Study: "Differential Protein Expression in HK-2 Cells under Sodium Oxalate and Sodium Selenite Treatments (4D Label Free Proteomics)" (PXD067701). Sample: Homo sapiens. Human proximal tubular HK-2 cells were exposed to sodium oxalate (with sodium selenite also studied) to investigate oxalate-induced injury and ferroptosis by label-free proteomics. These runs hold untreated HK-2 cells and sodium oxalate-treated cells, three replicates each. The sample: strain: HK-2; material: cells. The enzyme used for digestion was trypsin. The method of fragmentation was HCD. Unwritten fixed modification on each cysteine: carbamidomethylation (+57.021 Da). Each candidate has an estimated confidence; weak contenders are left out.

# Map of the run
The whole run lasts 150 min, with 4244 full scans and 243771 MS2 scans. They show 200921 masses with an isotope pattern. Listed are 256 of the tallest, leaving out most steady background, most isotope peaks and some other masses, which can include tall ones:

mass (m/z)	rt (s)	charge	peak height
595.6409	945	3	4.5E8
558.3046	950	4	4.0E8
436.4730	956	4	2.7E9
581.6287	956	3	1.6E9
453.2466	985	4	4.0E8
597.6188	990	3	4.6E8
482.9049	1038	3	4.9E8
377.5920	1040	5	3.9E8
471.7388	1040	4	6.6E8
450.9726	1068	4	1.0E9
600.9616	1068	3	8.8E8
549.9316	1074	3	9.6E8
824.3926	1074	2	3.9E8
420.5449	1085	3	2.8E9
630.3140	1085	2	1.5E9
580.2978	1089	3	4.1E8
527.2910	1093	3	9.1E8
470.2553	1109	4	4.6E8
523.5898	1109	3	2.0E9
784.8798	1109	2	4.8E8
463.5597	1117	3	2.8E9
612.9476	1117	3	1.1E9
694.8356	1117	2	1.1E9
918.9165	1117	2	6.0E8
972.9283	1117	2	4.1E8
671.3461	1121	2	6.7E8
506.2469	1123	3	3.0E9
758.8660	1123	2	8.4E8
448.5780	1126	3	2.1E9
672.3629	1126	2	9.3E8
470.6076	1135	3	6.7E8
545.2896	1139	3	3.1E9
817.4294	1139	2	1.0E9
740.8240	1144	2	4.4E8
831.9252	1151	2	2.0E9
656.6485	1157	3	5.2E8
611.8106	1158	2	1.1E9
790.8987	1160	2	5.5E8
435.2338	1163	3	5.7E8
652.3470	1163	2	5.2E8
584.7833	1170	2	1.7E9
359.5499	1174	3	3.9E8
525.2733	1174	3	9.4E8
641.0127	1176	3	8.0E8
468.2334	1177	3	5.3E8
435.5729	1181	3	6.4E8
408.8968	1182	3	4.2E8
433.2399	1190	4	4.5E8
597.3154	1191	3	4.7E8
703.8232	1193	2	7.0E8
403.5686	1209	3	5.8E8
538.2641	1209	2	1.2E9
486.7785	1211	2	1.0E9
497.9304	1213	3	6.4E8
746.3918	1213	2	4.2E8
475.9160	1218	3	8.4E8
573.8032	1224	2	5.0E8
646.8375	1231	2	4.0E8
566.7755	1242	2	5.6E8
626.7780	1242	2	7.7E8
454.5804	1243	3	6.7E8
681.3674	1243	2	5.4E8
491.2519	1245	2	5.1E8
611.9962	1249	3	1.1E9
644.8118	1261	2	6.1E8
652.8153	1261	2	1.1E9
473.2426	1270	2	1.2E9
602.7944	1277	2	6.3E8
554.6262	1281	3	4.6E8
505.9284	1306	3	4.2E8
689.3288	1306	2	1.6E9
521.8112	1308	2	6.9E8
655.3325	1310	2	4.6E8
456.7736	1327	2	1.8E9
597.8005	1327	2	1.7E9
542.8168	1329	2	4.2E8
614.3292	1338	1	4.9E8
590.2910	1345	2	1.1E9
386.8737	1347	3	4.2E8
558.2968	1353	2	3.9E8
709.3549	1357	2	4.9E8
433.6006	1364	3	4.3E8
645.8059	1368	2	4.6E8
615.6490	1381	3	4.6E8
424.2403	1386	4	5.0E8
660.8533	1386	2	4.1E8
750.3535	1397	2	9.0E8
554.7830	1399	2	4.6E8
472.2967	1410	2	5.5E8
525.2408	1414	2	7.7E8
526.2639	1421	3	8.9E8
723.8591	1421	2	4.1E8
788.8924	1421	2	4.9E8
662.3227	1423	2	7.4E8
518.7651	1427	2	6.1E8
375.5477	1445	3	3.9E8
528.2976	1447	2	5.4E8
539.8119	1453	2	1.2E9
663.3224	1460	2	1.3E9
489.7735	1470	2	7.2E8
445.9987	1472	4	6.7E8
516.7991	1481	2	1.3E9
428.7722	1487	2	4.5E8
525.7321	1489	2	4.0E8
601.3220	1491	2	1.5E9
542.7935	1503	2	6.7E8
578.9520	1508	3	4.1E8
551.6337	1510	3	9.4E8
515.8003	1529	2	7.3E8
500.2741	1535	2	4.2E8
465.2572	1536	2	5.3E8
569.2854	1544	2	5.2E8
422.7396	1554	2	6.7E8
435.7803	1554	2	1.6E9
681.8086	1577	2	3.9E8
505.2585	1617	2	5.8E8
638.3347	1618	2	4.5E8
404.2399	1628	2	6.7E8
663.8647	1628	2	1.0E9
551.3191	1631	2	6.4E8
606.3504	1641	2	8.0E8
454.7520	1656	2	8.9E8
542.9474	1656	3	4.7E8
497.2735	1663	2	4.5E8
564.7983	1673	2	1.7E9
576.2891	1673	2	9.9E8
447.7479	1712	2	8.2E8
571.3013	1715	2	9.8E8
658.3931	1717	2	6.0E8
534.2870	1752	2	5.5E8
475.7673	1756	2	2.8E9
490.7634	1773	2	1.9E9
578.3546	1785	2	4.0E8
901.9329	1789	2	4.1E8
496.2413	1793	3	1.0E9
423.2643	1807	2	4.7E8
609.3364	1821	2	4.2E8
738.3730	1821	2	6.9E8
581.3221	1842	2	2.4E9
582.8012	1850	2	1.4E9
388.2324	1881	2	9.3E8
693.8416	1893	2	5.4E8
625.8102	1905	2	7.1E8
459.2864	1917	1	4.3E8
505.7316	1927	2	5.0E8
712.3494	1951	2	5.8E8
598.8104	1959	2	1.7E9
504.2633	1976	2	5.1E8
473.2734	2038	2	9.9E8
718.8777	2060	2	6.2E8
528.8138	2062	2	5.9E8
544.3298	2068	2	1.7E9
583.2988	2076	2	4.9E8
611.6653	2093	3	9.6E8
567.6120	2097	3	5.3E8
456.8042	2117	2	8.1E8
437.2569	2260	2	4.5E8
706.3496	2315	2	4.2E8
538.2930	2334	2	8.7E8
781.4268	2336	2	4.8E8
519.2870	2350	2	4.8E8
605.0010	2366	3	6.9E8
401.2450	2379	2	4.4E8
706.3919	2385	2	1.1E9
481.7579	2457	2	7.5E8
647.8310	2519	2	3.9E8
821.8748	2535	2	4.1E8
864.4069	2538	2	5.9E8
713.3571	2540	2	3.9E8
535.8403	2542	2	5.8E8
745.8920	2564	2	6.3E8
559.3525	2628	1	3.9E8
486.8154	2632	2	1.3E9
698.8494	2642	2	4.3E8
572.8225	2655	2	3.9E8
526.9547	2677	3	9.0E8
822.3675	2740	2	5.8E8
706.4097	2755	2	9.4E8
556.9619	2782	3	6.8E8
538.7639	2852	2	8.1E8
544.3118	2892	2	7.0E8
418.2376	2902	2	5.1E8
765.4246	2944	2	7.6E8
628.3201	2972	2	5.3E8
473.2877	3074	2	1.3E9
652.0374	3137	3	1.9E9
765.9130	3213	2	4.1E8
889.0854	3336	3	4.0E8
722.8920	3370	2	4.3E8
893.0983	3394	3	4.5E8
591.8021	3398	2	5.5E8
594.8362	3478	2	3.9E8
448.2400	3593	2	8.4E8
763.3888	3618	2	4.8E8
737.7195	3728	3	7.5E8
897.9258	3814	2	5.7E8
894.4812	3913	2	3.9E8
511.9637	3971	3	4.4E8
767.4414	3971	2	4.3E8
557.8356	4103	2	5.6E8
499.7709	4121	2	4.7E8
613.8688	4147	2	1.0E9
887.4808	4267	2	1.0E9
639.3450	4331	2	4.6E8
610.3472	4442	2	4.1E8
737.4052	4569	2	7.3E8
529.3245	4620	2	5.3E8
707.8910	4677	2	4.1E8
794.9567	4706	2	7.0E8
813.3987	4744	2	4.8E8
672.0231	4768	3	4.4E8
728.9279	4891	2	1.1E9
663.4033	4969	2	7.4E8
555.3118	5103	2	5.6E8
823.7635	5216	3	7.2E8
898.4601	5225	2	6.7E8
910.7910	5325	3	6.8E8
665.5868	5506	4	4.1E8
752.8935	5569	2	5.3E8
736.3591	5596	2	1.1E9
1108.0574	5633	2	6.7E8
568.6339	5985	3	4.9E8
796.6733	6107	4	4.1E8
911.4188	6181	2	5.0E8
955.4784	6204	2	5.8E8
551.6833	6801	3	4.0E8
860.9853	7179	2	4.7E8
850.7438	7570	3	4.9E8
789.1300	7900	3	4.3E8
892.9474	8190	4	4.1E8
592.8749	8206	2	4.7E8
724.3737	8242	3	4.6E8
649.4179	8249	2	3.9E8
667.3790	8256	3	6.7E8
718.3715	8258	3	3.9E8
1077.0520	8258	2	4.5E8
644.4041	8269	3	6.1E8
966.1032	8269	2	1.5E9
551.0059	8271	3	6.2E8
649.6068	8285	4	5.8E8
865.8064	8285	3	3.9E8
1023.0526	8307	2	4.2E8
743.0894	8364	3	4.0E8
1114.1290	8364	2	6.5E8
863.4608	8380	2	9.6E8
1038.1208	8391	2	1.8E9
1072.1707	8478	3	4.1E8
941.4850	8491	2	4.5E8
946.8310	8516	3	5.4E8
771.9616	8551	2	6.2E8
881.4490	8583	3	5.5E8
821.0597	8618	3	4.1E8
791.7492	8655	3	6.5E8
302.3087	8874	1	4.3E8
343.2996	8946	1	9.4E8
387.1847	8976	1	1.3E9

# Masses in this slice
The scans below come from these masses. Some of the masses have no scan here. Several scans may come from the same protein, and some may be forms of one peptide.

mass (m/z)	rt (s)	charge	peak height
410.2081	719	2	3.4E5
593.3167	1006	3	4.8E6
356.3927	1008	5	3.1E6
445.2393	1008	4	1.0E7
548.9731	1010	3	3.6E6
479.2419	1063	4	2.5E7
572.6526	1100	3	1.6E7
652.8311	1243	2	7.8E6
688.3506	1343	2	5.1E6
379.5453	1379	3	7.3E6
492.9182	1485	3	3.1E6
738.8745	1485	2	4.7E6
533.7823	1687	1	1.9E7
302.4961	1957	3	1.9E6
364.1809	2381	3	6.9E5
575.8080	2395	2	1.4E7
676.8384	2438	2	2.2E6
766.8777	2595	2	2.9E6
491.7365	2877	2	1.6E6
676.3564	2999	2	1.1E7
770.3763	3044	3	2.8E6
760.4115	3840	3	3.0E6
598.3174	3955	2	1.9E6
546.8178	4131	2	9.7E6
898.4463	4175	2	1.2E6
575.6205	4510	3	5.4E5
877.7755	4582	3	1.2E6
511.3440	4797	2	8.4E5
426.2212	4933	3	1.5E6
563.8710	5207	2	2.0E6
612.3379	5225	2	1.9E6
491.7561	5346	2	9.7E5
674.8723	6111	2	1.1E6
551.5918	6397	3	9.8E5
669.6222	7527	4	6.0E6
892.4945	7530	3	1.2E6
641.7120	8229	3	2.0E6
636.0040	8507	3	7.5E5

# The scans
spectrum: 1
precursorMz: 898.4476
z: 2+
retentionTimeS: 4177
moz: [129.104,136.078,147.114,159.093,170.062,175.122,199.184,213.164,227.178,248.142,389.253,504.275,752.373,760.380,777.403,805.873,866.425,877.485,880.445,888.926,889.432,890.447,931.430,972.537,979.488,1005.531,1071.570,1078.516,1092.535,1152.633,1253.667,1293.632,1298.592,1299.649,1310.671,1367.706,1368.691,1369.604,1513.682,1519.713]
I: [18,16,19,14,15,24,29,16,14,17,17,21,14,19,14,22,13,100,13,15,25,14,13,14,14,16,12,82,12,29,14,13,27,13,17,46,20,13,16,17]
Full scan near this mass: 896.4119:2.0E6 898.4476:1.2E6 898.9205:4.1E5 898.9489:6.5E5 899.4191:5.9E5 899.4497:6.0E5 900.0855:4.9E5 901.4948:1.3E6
Top hit: ADGGGAGGTFQPYLDTLR (highly likely)
From: Signal recognition particle receptor subunit beta (SRPRB, Q9Y5M8)
Matched peaks:
- 136.078: immonium Y
- 175.122: y1
- 389.253: y3
- 504.275: y4
- 877.485: y7
- 889.432: precursor-H2O 2+
- 1005.531: y8
- 1152.633: y9
- 1253.667: y10
- 1293.632: y11-NH3
- 1310.671: y11
- 1367.706: y12

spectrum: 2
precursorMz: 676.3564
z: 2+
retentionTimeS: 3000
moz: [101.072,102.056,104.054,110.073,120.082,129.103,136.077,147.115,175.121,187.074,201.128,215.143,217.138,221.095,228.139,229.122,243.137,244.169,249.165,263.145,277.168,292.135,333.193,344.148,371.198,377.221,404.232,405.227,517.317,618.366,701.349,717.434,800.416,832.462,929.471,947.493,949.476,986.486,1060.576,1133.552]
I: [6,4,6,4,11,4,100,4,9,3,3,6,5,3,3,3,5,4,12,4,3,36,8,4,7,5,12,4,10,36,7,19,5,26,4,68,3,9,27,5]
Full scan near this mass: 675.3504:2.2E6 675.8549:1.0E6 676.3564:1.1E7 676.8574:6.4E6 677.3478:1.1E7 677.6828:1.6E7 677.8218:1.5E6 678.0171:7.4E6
Top hit: QDLYVDQLTTR (about even)
From: Coiled-coil domain-containing protein 40 (CCDC40, Q4G0X9), if the peptide is right
Matched peaks:
- 101.072: a1
- 136.077: immonium Y
- 175.121: y1
- 377.221: y3
- 618.366: y5
- 832.462: y7

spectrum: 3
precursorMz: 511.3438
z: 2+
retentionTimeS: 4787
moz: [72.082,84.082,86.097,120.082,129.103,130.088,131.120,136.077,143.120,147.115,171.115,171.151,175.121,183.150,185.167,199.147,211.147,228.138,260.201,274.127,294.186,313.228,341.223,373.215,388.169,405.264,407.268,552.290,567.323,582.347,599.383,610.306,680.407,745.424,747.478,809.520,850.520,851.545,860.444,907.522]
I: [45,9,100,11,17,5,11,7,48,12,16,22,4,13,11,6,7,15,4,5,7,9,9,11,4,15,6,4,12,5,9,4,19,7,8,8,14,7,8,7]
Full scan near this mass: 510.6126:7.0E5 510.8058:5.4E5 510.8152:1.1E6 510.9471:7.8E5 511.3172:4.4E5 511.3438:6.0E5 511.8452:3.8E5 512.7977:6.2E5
Top hit: LVPILLPEK (about even)
From: Mannose-P-dolichol utilization defect 1 protein (MPDU1, O75352), if the peptide is right
Matched peaks:
- 72.082: immonium V
- 84.082: immonium K-NH3
- 86.097: immonium L/I
- 129.103: y1-H2O
- 130.088: y1-NH3
- 147.115: y1
- 183.150: PI-CO internal
- 185.167: a2
- 211.147: PI internal
- 373.215: y3
- 405.264: y7 2+
- 599.383: y5
- 809.520: y7

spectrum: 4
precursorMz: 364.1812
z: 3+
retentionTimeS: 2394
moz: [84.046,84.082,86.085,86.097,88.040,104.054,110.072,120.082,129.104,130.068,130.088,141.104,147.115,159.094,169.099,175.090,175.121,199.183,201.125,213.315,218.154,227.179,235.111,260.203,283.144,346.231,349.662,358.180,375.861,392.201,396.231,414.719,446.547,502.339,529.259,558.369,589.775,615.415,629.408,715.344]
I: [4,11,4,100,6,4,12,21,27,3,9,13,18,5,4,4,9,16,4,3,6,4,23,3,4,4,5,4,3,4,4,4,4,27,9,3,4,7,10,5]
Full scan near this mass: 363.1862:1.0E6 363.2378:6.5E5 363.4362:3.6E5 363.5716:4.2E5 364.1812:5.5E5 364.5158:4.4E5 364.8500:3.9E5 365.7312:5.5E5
Top hit: DFLWHNMK (almost certain)
From: Transducin beta-like protein 3 (TBL3, Q12788)
Matched peaks:
- 84.082: immonium K-NH3
- 86.097: immonium L/I
- 88.040: a1
- 104.054: immonium M
- 110.072: immonium H
- 120.082: immonium F
- 129.104: y1-H2O
- 130.088: y1-NH3
- 147.115: y1
- 159.094: immonium W
- 235.111: a2
- 349.662: y5-NH3 2+
- 358.180: b3-H2O
- 392.201: y3
- 414.719: y6 2+
- 529.259: y4
- 715.344: y5

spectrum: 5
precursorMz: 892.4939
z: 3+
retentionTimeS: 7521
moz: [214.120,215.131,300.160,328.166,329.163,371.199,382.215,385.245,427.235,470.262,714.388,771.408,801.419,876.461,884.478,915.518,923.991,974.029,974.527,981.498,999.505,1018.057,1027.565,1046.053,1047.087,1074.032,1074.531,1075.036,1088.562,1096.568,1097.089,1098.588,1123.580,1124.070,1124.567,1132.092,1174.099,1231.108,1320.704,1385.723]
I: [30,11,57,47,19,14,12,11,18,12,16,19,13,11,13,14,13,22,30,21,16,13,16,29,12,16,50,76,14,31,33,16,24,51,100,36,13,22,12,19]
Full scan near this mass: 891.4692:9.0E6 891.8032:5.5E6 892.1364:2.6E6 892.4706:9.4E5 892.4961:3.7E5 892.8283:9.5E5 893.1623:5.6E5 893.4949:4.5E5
Top hit: IGEIATGSPVSTELGHVLIEISSTHK (highly likely)
From: BAR/IMD domain-containing adapter protein 2-like 1 (BAIAP2L1, Q9UHR4)
Matched peaks:
- 300.160: b3
- 328.166: y6-NH3 2+
- 801.419: y7
- 974.029: y18 2+
- 974.527: y18 2+ 13C
- 1027.565: y9
- 1046.053: y20 2+
- 1096.568: y21 2+
- 1123.580: y22-NH3 2+
- 1132.092: y22 2+
- 1320.704: y12

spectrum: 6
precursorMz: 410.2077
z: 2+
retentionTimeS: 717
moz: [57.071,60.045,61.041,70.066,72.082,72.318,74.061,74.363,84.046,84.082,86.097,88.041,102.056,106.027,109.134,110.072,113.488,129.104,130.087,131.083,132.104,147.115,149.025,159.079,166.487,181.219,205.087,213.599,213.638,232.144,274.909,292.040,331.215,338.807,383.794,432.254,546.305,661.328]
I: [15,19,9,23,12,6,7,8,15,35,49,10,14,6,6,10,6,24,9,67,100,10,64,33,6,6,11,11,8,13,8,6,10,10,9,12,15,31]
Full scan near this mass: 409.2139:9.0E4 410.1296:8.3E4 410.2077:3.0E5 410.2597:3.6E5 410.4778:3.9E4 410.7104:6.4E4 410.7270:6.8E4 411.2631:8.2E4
Top hit: SADNTVGR (highly likely) / ASDNERK (less likely)
More than one sequence is compatible with the scan.
From: Eukaryotic translation initiation factor 3 subunit F (EIF3F, O00303)
Matched peaks for the first candidate:
- 60.045: a1
- 72.082: immonium V
- 74.061: immonium T
- 88.041: immonium D
- 131.083: a2
- 159.079: b2
- 232.144: y2
- 331.215: y3
- 432.254: y4
- 546.305: y5
- 661.328: y6

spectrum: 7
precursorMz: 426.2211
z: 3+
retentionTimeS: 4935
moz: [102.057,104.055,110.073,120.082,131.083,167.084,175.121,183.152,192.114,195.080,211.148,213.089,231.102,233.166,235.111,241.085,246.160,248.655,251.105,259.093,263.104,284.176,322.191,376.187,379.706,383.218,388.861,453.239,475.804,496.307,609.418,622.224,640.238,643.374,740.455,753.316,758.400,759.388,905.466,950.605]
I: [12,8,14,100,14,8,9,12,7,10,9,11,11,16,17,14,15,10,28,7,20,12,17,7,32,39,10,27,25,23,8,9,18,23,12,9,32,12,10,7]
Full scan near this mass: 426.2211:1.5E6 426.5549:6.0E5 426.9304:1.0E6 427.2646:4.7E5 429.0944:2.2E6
Top hit: EELFDFLHAR (almost certain)
From: Cytochrome b-c1 complex subunit 6, mitochondrial (UQCRH, P07919)
Matched peaks:
- 102.057: a1
- 110.073: immonium H
- 120.082: immonium F
- 175.121: y1
- 192.114: y3 2+
- 231.102: a2
- 235.111: FD-CO internal
- 241.085: b2-H2O
- 246.160: y2
- 248.655: y4 2+
- 259.093: b2
- 263.104: FD internal
- 322.191: y5 2+
- 379.706: y6 2+
- 383.218: y3
- 453.239: y7 2+
- 496.307: y4
- 643.374: y5
- 758.400: y6
- 905.466: y7

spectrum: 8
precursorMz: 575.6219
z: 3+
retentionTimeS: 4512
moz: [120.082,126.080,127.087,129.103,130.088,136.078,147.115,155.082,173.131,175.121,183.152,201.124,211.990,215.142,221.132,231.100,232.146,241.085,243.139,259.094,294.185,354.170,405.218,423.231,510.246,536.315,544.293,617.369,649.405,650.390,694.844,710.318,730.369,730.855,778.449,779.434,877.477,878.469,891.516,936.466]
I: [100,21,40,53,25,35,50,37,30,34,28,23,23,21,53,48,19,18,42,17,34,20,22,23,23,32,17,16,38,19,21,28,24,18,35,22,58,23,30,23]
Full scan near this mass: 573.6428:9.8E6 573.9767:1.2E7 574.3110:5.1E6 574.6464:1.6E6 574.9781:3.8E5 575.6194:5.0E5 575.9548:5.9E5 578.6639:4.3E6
Top hit: DGGGAGGTFQPYLDTLR (about even)
From: Signal recognition particle receptor subunit beta (SRPRB, Q9Y5M8), if the peptide is right
Matched peaks:
- 120.082: immonium F
- 136.078: immonium Y
- 175.121: y1
- 617.369: y5
- 877.477: y7

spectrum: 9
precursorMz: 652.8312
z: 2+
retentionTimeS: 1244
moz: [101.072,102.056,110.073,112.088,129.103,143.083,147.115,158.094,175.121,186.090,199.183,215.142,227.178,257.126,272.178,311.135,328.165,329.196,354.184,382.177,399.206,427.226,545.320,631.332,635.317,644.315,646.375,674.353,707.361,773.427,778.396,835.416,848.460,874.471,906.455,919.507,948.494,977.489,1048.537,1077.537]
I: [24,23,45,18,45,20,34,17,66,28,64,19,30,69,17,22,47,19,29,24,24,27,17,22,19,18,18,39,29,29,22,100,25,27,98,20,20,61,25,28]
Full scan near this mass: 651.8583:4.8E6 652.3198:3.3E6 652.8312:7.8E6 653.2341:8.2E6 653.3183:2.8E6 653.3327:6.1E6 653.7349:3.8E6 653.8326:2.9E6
Top hit: AANAAAGAAENAFR (almost certain)
From: Secretory carrier-associated membrane protein 3 (SCAMP3, O14828)
Matched peaks:
- 102.056: immonium E
- 112.088: immonium R-NH3
- 143.083: b2
- 158.094: y1-NH3
- 175.121: y1
- 186.090: AN internal
- 257.126: b3
- 311.135: b4-NH3
- 328.165: b4
- 382.177: b5-NH3
- 399.206: b5
- 644.315: precursor-NH3 2+
- 707.361: y6
- 778.396: y7
- 835.416: y8
- 906.455: y9
- 977.489: y10
- 1048.537: y11

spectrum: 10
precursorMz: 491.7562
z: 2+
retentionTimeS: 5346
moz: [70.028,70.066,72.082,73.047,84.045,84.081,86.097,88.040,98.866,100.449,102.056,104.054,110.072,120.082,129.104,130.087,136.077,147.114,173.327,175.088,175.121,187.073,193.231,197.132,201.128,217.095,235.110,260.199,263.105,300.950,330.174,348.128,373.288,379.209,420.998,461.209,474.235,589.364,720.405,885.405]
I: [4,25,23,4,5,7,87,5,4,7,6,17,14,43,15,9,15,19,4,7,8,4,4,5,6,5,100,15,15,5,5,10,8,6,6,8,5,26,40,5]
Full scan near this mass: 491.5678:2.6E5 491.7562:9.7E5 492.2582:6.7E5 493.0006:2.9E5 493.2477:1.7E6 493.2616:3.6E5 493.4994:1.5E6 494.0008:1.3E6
Top hit: DFMSEILK (almost certain)
From: Condensin complex subunit 2 (NCAPH, Q15003)
Matched peaks:
- 84.045: immonium E-H2O
- 84.081: immonium K-NH3
- 86.097: immonium L/I
- 88.040: a1
- 102.056: immonium E
- 104.054: immonium M
- 120.082: immonium F
- 129.104: y1-H2O
- 130.087: y1-NH3
- 147.114: y1
- 235.110: a2
- 260.199: y2
- 263.105: b2
- 348.128: MSE internal
- 373.288: y3
- 461.209: MSEI internal
- 589.364: y5
- 720.405: y6

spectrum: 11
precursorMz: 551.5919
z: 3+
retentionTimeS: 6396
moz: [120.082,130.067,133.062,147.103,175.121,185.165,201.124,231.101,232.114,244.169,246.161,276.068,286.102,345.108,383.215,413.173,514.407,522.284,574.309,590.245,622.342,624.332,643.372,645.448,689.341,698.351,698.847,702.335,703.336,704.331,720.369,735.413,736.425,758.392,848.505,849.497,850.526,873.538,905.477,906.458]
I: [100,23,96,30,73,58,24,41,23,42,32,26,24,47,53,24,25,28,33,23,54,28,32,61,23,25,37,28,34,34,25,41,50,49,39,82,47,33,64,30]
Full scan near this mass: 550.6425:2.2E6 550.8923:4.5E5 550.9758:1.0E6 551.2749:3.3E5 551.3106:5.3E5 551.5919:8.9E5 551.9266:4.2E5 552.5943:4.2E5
Relative to scan 7, this peptide measures about 376.11 Da heavier. Recurring here: that scan's y1, y2, y3, y5, y6 and y7.
Top hit: DCTEELFDFLHAR (almost certain)
From: Cytochrome b-c1 complex subunit 6, mitochondrial (UQCRH, P07919)
Matched peaks:
- 120.082: immonium F
- 175.121: y1
- 246.161: y2
- 276.068: b2
- 383.215: y3
- 574.309: y9 2+
- 643.372: y5
- 689.341: y11 2+
- 758.392: y6
- 905.477: y7

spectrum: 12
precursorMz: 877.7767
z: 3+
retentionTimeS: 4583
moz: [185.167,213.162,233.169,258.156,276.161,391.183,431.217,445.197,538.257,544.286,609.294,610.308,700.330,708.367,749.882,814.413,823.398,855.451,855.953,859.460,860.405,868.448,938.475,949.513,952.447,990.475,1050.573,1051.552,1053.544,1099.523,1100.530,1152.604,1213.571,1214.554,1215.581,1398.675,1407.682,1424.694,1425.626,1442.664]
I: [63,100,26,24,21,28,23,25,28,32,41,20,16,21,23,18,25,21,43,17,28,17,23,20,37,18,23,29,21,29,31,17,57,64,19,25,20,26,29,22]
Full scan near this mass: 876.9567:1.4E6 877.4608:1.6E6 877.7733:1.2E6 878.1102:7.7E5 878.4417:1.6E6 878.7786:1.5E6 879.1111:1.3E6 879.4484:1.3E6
Top hit: WVNYHLTNAGWHTISNFSQDIK (about even)
From: Plastin-1 (PLS1, Q14651), if the peptide is right
Matched peaks:
- 700.330: b5
- 938.475: y8
- 1051.552: y9
- 1152.604: y10

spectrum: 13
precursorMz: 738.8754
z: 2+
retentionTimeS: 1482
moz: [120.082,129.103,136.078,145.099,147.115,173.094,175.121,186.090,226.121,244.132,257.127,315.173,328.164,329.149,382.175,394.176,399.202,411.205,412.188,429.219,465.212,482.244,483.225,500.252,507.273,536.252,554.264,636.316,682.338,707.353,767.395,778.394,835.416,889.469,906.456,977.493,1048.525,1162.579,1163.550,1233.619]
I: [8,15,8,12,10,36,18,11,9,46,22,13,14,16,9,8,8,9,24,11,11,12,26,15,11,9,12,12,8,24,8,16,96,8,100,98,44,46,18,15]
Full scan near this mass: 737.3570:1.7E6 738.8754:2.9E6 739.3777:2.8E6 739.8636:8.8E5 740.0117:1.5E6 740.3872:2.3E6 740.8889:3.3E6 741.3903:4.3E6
Against scan 9, this peptide measures about 172.09 Da heavier. The peaks in common include that scan's y1, y6, y7, y8, y9, y10 and y11. Shifted by that mass: scan 9's b2 to 315.173 (b4 here), b3 to 429.219 (b5 here), b4 to 500.252 (b6 here).
Top hit: TAAANAAAGAAENAFR (almost certain)
From: Secretory carrier-associated membrane protein 3 (SCAMP3, O14828)
Matched peaks:
- 120.082: immonium F
- 145.099: a2
- 173.094: b2
- 175.121: y1
- 186.090: AN internal
- 226.121: b3-H2O
- 244.132: b3
- 257.127: AAN internal
- 315.173: b4
- 328.164: AAAN internal
- 329.149: GAAE internal
- 411.205: b5-H2O
- 412.188: b5-NH3
- 429.219: b5
- 482.244: b6-H2O
- 483.225: b6-NH3
- 500.252: b6
- 507.273: y4
- 554.264: b7-NH3
- 636.316: y5
- 707.353: y6
- 778.394: y7
- 835.416: y8
- 906.456: y9
- 977.493: y10
- 1048.525: y11
- 1162.579: y12
- 1233.619: y13

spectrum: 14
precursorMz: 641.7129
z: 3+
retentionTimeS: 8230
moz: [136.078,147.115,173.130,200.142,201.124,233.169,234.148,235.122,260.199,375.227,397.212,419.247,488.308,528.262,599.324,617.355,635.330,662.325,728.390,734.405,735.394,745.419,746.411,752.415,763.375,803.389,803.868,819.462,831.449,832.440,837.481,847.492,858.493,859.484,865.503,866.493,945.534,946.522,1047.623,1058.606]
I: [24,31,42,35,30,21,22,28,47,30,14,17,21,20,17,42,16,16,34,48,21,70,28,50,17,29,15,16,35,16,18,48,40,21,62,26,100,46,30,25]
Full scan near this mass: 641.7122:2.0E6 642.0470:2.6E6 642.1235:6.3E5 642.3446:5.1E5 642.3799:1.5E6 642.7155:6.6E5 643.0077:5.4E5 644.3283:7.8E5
Top hit: IPHAVFSLLSLQELDLK (almost certain)
From: Volume-regulated anion channel subunit LRRC8C (LRRC8C, Q8TDW0)
Matched peaks:
- 147.115: y1
- 201.124: b4-H2O 2+
- 235.122: PH internal
- 260.199: y2
- 375.227: y3
- 419.247: b4
- 488.308: y4
- 617.355: y5
- 728.390: y6-NH3
- 734.405: b7-H2O
- 745.419: y6
- 752.415: b7
- 832.440: b15 2+
- 847.492: b8-H2O
- 858.493: y7
- 865.503: b8
- 945.534: y8
- 1047.623: b10-H2O
- 1058.606: y9

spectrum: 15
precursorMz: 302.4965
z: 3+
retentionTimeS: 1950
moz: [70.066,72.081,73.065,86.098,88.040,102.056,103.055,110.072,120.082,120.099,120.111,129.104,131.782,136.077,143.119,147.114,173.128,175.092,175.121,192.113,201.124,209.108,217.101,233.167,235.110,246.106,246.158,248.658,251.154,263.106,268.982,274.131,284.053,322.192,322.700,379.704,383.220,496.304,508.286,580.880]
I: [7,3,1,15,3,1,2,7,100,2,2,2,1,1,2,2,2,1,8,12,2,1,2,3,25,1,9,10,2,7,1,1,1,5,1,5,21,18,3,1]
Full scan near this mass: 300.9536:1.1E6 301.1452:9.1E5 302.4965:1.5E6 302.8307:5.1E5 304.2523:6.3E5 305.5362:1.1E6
Against scan 7, this peptide measures about 371.17 Da lighter. Shared peaks include that scan's y1, y2, y3, y3 2+, y4, y4 2+, y5 2+ and y6 2+.
Top hit: FDFLHAR (almost certain)
From: Cytochrome b-c1 complex subunit 6, mitochondrial (UQCRH, P07919)
Matched peaks:
- 86.098: immonium L/I
- 88.040: immonium D
- 110.072: immonium H
- 120.082: immonium F
- 175.121: y1
- 192.113: y3 2+
- 209.108: HA internal
- 235.110: a2
- 246.158: y2
- 248.658: y4 2+
- 251.154: LH internal
- 263.106: b2
- 322.192: y5 2+
- 379.704: y6 2+
- 383.220: y3
- 496.304: y4

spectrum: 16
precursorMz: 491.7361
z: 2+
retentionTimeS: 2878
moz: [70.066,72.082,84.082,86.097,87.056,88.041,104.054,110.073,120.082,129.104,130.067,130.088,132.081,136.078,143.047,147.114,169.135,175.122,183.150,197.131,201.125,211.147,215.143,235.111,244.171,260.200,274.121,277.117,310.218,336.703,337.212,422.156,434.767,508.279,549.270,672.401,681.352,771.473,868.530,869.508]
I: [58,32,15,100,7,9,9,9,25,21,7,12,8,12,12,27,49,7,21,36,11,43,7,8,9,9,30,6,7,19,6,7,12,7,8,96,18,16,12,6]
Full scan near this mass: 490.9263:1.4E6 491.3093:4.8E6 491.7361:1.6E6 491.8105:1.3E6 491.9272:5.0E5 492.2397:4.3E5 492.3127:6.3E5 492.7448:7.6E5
Top hit: DWEEYIK (about even)
From: Damage-control phosphatase ARMT1 (ARMT1, Q9H993), if the peptide is right
Matched peaks:
- 84.082: immonium K-NH3
- 86.097: immonium L/I
- 88.041: a1
- 129.104: y1-H2O
- 130.088: y1-NH3
- 136.078: immonium Y
- 147.114: y1
- 260.200: y2
- 274.121: a2
- 422.156: EEY internal
- 681.352: y5

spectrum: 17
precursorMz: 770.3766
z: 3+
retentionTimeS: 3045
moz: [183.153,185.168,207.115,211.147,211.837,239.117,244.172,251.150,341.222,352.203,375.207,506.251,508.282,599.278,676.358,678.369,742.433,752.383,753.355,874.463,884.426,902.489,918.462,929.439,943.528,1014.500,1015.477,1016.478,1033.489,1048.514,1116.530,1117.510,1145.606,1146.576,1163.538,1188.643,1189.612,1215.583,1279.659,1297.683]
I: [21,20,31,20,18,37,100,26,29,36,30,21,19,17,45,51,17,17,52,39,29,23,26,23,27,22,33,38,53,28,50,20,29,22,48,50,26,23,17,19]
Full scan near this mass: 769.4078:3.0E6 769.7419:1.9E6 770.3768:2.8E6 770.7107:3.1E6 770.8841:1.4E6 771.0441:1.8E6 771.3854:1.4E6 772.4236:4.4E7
Top hit: FSDSKPLGSEDIDNQGLMMPK (highly likely)
From: Ribosome biogenesis protein BMS1 homolog (BMS1, Q14692)
Matched peaks:
- 207.115: a2
- 375.207: y3
- 506.251: y4
- 676.358: y6
- 753.355: b14 2+
- 918.462: y8
- 1015.477: y9-H2O
- 1016.478: y9-H2O 13C
- 1033.489: y9
- 1048.514: b10
- 1146.576: y10
- 1163.538: b11

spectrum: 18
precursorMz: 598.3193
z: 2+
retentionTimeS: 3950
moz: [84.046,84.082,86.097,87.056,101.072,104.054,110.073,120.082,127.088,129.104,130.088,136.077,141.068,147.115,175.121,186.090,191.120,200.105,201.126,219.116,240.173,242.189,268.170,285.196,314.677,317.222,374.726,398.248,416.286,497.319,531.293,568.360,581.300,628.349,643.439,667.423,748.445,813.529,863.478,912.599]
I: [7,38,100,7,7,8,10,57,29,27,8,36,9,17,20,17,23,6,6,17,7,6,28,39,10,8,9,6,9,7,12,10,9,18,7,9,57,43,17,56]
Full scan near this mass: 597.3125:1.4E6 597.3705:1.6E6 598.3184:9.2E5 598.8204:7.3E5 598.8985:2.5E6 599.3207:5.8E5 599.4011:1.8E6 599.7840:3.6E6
Top hit: GGAFDPYTLVR (more likely than not)
From: Synaptogyrin-1 (SYNGR1, O43759), if the peptide is right
Matched peaks:
- 86.097: immonium L/I
- 87.056: a2
- 120.082: immonium F
- 136.077: immonium Y
- 175.121: y1
- 186.090: b3
- 374.726: y6 2+
- 748.445: y6
- 863.478: y7

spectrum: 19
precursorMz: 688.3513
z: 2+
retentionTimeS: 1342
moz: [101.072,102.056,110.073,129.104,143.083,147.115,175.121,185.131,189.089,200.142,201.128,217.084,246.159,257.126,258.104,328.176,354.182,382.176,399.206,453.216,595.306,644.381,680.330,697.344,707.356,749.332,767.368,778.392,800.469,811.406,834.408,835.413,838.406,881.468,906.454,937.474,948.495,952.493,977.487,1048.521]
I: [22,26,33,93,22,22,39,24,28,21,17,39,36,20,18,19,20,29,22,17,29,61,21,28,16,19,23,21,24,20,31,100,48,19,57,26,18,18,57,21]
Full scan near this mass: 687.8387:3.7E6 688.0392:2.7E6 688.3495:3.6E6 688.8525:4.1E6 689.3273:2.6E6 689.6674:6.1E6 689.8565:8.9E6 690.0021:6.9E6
Compared with scan 9, the neutral mass is about 71.04 Da heavier. The peaks in common include that scan's b2, y1, y6, y7, y8, y9, y10 and y11. Shifted by that mass: that scan's b4 to 399.206 (b5 here).
Top hit: AAANAAAGAAENAFR (almost certain)
From: Secretory carrier-associated membrane protein 3 (SCAMP3, O14828)
Matched peaks:
- 102.056: immonium E
- 143.083: b2
- 175.121: y1
- 257.126: AAN internal
- 382.176: b5-NH3
- 399.206: b5
- 453.216: b6-NH3
- 707.356: y6
- 778.392: y7
- 835.413: y8
- 906.454: y9
- 977.487: y10
- 1048.521: y11

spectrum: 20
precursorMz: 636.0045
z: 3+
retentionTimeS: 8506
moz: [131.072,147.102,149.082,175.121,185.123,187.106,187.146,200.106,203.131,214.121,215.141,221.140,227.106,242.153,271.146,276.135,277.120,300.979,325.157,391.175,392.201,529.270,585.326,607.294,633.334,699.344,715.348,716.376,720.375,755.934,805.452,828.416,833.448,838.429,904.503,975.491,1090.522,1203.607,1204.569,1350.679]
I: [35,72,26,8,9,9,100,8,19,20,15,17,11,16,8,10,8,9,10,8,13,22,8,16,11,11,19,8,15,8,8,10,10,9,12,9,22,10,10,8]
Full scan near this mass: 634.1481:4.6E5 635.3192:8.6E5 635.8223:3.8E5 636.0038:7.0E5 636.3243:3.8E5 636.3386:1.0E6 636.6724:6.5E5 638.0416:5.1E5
Compared with scan 4, the neutral mass is about 815.47 Da heavier. Shared peaks include scan 4's y3, y4 and y5.
Top hit: TLQAAAFLDFLWHNMK (almost certain)
From: Transducin beta-like protein 3 (TBL3, Q12788)
Matched peaks:
- 187.146: a2
- 214.121: AAA internal
- 215.141: b2
- 392.201: y3
- 529.270: y4
- 715.348: y5
- 828.416: y6
- 975.491: y7
- 1090.522: y8
- 1203.607: y9
- 1350.679: y10

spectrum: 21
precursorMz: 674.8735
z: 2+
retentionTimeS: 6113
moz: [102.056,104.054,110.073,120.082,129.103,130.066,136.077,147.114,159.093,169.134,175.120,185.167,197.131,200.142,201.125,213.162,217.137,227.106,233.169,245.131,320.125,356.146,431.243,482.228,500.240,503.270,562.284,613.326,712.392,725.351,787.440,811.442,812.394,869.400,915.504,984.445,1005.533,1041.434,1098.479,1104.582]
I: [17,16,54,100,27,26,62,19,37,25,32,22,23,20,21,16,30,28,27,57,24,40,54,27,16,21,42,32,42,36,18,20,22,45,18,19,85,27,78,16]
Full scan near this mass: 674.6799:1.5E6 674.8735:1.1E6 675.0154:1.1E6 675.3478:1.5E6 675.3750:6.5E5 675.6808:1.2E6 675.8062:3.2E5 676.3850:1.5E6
Top hit: FPVPESILTSMK (about even)
From: Tryptophan--tRNA ligase, mitochondrial (WARS2, Q9UGM6), if the peptide is right
Matched peaks:
- 102.056: immonium E
- 104.054: immonium M
- 120.082: immonium F
- 129.103: y1-H2O
- 147.114: y1
- 217.137: a2
- 245.131: b2
- 503.270: y9 2+
- 562.284: y5-NH3
- 1005.533: y9
- 1104.582: y10

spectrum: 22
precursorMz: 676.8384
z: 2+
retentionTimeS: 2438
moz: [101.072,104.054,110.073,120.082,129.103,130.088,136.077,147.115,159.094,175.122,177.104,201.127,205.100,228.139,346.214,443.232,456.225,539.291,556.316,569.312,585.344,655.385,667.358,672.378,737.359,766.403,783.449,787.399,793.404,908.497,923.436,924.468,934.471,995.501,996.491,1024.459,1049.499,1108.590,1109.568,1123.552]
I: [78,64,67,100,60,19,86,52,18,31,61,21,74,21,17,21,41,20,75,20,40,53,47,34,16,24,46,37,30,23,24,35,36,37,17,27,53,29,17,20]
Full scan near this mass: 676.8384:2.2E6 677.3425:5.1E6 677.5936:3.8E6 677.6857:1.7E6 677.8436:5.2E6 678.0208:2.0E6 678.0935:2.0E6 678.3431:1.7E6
Top hit: GFVDFDSPAAAQK (almost certain)
From: RNA-binding motif, single-stranded-interacting protein 1 (RBMS1, P29558) (or a close relative)
Matched peaks:
- 101.072: immonium Q
- 120.082: immonium F
- 129.103: y1-H2O
- 130.088: y1-NH3
- 147.115: y1
- 177.104: a2
- 205.100: b2
- 346.214: y3
- 585.344: y6
- 672.378: y7
- 787.399: y8
- 934.471: y9
- 1049.499: y10

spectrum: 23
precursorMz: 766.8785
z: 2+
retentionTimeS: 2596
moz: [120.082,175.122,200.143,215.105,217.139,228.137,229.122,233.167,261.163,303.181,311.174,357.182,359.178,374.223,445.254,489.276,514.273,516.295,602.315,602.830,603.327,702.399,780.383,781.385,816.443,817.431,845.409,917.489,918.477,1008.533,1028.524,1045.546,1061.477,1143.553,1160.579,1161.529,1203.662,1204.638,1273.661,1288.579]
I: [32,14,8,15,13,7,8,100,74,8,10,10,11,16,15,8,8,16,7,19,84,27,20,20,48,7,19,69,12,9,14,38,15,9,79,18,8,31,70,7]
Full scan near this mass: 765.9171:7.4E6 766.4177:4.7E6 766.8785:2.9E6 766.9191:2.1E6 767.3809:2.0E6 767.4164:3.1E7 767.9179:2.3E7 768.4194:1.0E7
Top hit: MINLSEPDTIDER (highly likely)
From: Plastin-1 (PLS1, Q14651)
Matched peaks:
- 175.122: y1
- 217.139: a2
- 359.178: b3
- 514.273: y4-H2O
- 845.409: y7
- 1061.477: y9
- 1288.579: y11

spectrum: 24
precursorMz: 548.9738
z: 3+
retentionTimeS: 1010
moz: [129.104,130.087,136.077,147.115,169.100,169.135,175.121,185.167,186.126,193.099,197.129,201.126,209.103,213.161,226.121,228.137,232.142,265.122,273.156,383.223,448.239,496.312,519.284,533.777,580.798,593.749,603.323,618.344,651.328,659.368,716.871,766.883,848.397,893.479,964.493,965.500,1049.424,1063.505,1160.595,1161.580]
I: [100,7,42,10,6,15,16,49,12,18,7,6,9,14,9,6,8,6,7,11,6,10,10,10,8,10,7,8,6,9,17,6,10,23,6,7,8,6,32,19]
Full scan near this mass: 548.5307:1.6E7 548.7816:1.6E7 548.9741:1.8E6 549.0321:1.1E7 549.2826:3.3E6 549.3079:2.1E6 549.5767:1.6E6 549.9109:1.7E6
Top hit: LVSGKPAESSAVAATEK (highly likely)
From: NADH dehydrogenase [ubiquinone] 1 alpha subcomplex subunit 7 (NDUFA7, O95182)
Matched peaks:
- 129.104: y1-H2O
- 130.087: y1-NH3
- 147.115: y1
- 185.167: a2
- 213.161: b2
- 273.156: SGK internal
- 448.239: y4
- 519.284: y5
- 580.798: y12 2+
- 618.344: y6
- 716.871: y15 2+
- 1160.595: y12

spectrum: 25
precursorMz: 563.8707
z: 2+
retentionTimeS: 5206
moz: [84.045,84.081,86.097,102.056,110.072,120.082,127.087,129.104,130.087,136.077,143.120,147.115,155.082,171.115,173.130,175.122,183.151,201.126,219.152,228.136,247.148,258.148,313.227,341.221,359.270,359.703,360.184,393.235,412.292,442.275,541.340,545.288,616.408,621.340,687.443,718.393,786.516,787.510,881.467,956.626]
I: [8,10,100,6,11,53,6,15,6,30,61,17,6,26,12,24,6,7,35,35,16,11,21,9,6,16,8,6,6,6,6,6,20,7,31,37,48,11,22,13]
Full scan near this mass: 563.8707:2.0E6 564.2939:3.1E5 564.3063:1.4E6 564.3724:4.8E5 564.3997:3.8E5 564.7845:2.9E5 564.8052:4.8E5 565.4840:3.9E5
Top hit: GLGIVAGSLLVK (almost certain)
From: Mannose-P-dolichol utilization defect 1 protein (MPDU1, O75352)
Matched peaks:
- 84.081: immonium K-NH3
- 86.097: immonium L/I
- 129.104: y1-H2O
- 130.087: y1-NH3
- 143.120: a2
- 147.115: y1
- 171.115: b2
- 173.130: SL-CO internal
- 201.126: SL internal
- 228.136: b3
- 258.148: GSL internal
- 313.227: a4
- 341.221: b4
- 359.270: y3
- 616.408: y6
- 687.443: y7
- 786.516: y8
- 956.626: y10

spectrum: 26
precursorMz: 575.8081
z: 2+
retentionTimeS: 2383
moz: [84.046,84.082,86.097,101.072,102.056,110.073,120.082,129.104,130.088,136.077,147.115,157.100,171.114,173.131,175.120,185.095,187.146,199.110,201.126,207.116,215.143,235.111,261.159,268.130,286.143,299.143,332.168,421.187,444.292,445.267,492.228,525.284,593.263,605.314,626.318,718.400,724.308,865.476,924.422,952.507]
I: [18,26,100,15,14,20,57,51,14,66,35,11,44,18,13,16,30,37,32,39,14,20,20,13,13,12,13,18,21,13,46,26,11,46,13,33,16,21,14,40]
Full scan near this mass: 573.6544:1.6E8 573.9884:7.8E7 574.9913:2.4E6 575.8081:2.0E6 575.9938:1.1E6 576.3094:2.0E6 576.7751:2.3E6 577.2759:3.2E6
Top hit: TPSFLIACNK (almost certain)
From: Signal recognition particle receptor subunit beta (SRPRB, Q9Y5M8)
Matched peaks:
- 84.082: immonium K-NH3
- 86.097: immonium L/I
- 120.082: immonium F
- 129.104: y1-H2O
- 130.088: y1-NH3
- 147.115: y1
- 157.100: PS-CO internal
- 171.114: a2
- 185.095: PS internal
- 199.110: b2
- 207.116: SF-CO internal
- 235.111: SF internal
- 261.159: y2
- 268.130: b3-H2O
- 286.143: b3
- 421.187: y3
- 492.228: y4
- 525.284: y9 2+
- 605.314: y5
- 718.400: y6
- 865.476: y7
- 952.507: y8

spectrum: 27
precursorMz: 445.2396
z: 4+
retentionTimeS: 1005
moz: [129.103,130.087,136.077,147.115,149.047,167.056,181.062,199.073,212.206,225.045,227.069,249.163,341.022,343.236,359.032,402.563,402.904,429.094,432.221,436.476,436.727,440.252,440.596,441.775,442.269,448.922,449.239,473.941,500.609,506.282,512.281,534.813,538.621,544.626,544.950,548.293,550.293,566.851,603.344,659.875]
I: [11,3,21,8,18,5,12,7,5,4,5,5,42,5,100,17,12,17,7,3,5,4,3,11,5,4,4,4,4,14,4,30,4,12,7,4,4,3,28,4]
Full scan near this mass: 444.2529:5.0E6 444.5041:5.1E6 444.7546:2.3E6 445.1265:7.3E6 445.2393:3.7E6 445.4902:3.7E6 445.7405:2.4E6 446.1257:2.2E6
Top hit: EDNTIHWTRPQKPR (highly likely)
From: Alpha-2-macroglobulin (A2M, Q7SIH1, Bos taurus), a common contaminant
Matched peaks:
- 227.069: b2-H2O
- 402.563: y9 3+
- 440.252: y10 3+
- 441.775: y7 2+
- 473.941: y11 3+
- 534.813: y8 2+
- 550.293: y13 3+
- 603.344: y9 2+
- 659.875: y10 2+

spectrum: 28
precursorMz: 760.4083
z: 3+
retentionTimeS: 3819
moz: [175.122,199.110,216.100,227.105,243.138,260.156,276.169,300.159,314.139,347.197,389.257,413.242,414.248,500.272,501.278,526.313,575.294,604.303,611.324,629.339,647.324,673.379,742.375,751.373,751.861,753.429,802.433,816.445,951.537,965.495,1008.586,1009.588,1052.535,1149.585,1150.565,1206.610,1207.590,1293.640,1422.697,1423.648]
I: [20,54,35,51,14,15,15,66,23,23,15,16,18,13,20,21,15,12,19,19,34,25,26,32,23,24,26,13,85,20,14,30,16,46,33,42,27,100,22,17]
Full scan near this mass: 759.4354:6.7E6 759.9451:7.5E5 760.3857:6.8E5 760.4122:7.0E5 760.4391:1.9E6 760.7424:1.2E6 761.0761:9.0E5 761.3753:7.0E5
Top hit: LLEENETEAVTVPTPSPTPVR (about even)
From: BAR/IMD domain-containing adapter protein 2-like 1 (BAIAP2L1, Q9UHR4), if the peptide is right
Matched peaks:
- 175.122: y1
- 276.169: y5-H2O 2+
- 753.429: y7
- 951.537: y9

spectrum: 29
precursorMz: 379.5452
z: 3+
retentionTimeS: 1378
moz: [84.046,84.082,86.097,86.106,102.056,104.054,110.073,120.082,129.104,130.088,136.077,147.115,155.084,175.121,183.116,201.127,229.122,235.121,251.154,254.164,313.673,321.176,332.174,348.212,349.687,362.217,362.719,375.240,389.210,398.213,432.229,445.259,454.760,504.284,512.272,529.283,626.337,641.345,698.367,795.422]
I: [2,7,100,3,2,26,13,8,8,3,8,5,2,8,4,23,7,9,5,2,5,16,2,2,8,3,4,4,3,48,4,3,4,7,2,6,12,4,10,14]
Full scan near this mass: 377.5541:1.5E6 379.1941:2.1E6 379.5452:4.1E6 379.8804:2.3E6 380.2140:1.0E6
Top hit: IDLPGHESLR (almost certain)
From: Signal recognition particle receptor subunit beta (SRPRB, Q9Y5M8)
Matched peaks:
- 84.046: immonium E-H2O
- 86.097: immonium L/I
- 102.056: immonium E
- 110.073: immonium H
- 155.084: PG internal
- 175.121: y1
- 201.127: a2
- 229.122: b2
- 321.176: y5 2+
- 349.687: y6 2+
- 375.240: y3
- 389.210: y7-H2O 2+
- 398.213: y7 2+
- 454.760: y8 2+
- 504.284: y4
- 512.272: y9 2+
- 641.345: y5
- 698.367: y6
- 795.422: y7

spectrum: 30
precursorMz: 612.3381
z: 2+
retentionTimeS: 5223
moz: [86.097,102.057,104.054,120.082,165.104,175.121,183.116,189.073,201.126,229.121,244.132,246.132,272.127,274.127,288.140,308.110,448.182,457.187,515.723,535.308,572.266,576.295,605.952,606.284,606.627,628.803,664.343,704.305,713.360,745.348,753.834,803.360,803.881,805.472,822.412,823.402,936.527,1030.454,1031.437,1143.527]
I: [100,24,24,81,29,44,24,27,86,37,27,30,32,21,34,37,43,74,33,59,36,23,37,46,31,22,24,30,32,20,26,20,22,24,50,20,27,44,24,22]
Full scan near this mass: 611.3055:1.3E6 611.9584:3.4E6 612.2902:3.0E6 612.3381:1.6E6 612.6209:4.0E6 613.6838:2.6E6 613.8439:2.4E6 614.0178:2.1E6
Top hit: no confident match

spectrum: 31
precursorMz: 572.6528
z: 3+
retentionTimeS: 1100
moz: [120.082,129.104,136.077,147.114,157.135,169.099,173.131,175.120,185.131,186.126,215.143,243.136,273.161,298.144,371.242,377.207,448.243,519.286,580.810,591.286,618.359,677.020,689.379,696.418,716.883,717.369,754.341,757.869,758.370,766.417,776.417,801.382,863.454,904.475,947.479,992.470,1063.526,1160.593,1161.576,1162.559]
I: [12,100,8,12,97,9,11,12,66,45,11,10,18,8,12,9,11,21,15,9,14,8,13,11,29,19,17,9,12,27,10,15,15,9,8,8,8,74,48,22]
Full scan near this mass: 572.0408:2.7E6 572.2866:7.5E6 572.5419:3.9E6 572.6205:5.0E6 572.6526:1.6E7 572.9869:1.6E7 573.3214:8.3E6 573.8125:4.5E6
Against scan 24, this peptide measures about 71.04 Da heavier. Recurring here: that scan's y1, y4, y5, y6, y12, y12 2+ and y15 2+.
Top hit: ALVSGKPAESSAVAATEK (almost certain)
From: NADH dehydrogenase [ubiquinone] 1 alpha subcomplex subunit 7 (NDUFA7, O95182)
Matched peaks:
- 129.104: y1-H2O
- 147.114: y1
- 157.135: a2
- 169.099: PA internal
- 185.131: b2
- 186.126: GK internal
- 298.144: PAE internal
- 377.207: y3
- 448.243: y4
- 519.286: y5
- 580.810: y12 2+
- 618.359: y6
- 689.379: y7
- 716.883: y15 2+
- 766.417: y16 2+
- 776.417: y8
- 863.454: y9
- 992.470: y10
- 1063.526: y11
- 1160.593: y12

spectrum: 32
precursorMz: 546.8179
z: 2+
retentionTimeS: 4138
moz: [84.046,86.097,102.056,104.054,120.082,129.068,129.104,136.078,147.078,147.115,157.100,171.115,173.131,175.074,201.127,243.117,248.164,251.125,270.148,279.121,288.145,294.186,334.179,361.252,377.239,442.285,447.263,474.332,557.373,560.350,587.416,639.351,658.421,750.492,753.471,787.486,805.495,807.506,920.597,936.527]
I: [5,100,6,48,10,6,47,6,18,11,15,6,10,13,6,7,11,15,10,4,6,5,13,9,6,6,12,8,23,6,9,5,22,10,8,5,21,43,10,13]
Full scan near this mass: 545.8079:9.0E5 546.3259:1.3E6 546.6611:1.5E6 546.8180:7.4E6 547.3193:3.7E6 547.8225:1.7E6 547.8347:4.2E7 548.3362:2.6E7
Top hit: GVMFTPLTVK (almost certain)
From: Eukaryotic translation initiation factor 3 subunit F (EIF3F, O00303)
Matched peaks:
- 86.097: immonium L/I
- 104.054: immonium M
- 120.082: immonium F
- 129.104: a2
- 147.115: y1
- 157.100: b2
- 173.131: TV-CO internal
- 201.127: TV internal
- 251.125: MF-CO internal
- 279.121: MF internal
- 288.145: b3
- 557.373: y5
- 658.421: y6
- 787.486: y7-H2O
- 805.495: y7
- 936.527: y8

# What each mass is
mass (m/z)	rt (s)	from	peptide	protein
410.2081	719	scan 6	SADNTVGR	EIF3F
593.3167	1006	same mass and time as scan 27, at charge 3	EDNTIHWTRPQKPR	A2M of Bos taurus, a contaminant
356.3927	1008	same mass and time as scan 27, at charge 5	EDNTIHWTRPQKPR	A2M of Bos taurus, a contaminant
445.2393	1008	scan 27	EDNTIHWTRPQKPR	A2M of Bos taurus, a contaminant
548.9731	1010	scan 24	LVSGKPAESSAVAATEK	NDUFA7
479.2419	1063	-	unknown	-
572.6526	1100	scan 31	ALVSGKPAESSAVAATEK	NDUFA7
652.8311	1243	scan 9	AANAAAGAAENAFR	SCAMP3
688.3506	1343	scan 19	AAANAAAGAAENAFR	SCAMP3
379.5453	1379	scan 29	IDLPGHESLR	SRPRB
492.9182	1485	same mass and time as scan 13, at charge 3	TAAANAAAGAAENAFR	SCAMP3
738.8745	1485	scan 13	TAAANAAAGAAENAFR	SCAMP3
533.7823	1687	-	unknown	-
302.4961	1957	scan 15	FDFLHAR	UQCRH
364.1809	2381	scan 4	DFLWHNMK	TBL3
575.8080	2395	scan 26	TPSFLIACNK	SRPRB
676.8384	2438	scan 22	GFVDFDSPAAAQK	RBMS1 (or a close relative)
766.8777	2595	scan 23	MINLSEPDTIDER	PLS1
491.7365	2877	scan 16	DWEEYIK (uncertain)	ARMT1, if the peptide is right
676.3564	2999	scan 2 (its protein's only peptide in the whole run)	QDLYVDQLTTR (uncertain)	CCDC40, if the peptide is right (rests on one peptide)
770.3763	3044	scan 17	FSDSKPLGSEDIDNQGLMMPK	BMS1
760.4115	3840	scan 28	LLEENETEAVTVPTPSPTPVR (uncertain)	BAIAP2L1, if the peptide is right
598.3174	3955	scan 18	GGAFDPYTLVR (uncertain)	SYNGR1, if the peptide is right
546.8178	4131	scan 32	GVMFTPLTVK	EIF3F
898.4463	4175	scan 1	ADGGGAGGTFQPYLDTLR	SRPRB
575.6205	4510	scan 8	DGGGAGGTFQPYLDTLR (uncertain)	SRPRB, if the peptide is right
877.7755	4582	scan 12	WVNYHLTNAGWHTISNFSQDIK (uncertain)	PLS1, if the peptide is right
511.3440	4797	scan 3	LVPILLPEK (uncertain)	MPDU1, if the peptide is right
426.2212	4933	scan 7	EELFDFLHAR	UQCRH
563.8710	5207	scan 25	GLGIVAGSLLVK	MPDU1
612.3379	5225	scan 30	unknown	-
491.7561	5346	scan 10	DFMSEILK	NCAPH
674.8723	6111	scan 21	FPVPESILTSMK (only a guess)	WARS2, if the peptide is right
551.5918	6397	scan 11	DCTEELFDFLHAR	UQCRH
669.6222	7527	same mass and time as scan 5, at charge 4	IGEIATGSPVSTELGHVLIEISSTHK	BAIAP2L1
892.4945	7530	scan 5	IGEIATGSPVSTELGHVLIEISSTHK	BAIAP2L1
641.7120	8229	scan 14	IPHAVFSLLSLQELDLK	LRRC8C
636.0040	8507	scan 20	TLQAAAFLDFLWHNMK	TBL3

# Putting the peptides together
- Scans 1, 26 and 29: 3 peptides of Signal recognition particle receptor subunit beta (SRPRB, Q9Y5M8). These scans cover residues 10-27, 116-125 and 172-181 of its 271 residues. Scan 8 may belong here too.
- Scans 4 and 20: 2 peptides of Transducin beta-like protein 3 (TBL3, Q12788). These scans cover residues 774-789 of its 808 residues.
- Scans 6 and 32: 2 peptides of Eukaryotic translation initiation factor 3 subunit F (EIF3F, O00303). These scans cover residues 229-238 and 299-306 of its 357 residues.
- Scans 7, 11 and 15: 3 peptides of Cytochrome b-c1 complex subunit 6, mitochondrial (UQCRH, P07919). These scans cover residues 66-78 of its 91 residues.
- Scans 9, 13 and 19: 3 peptides of Secretory carrier-associated membrane protein 3 (SCAMP3, O14828). These scans cover residues 330-345 of its 347 residues.
- Scans 24 and 31: 2 peptides of NADH dehydrogenase [ubiquinone] 1 alpha subcomplex subunit 7 (NDUFA7, O95182). These scans cover residues 75-92 of its 113 residues.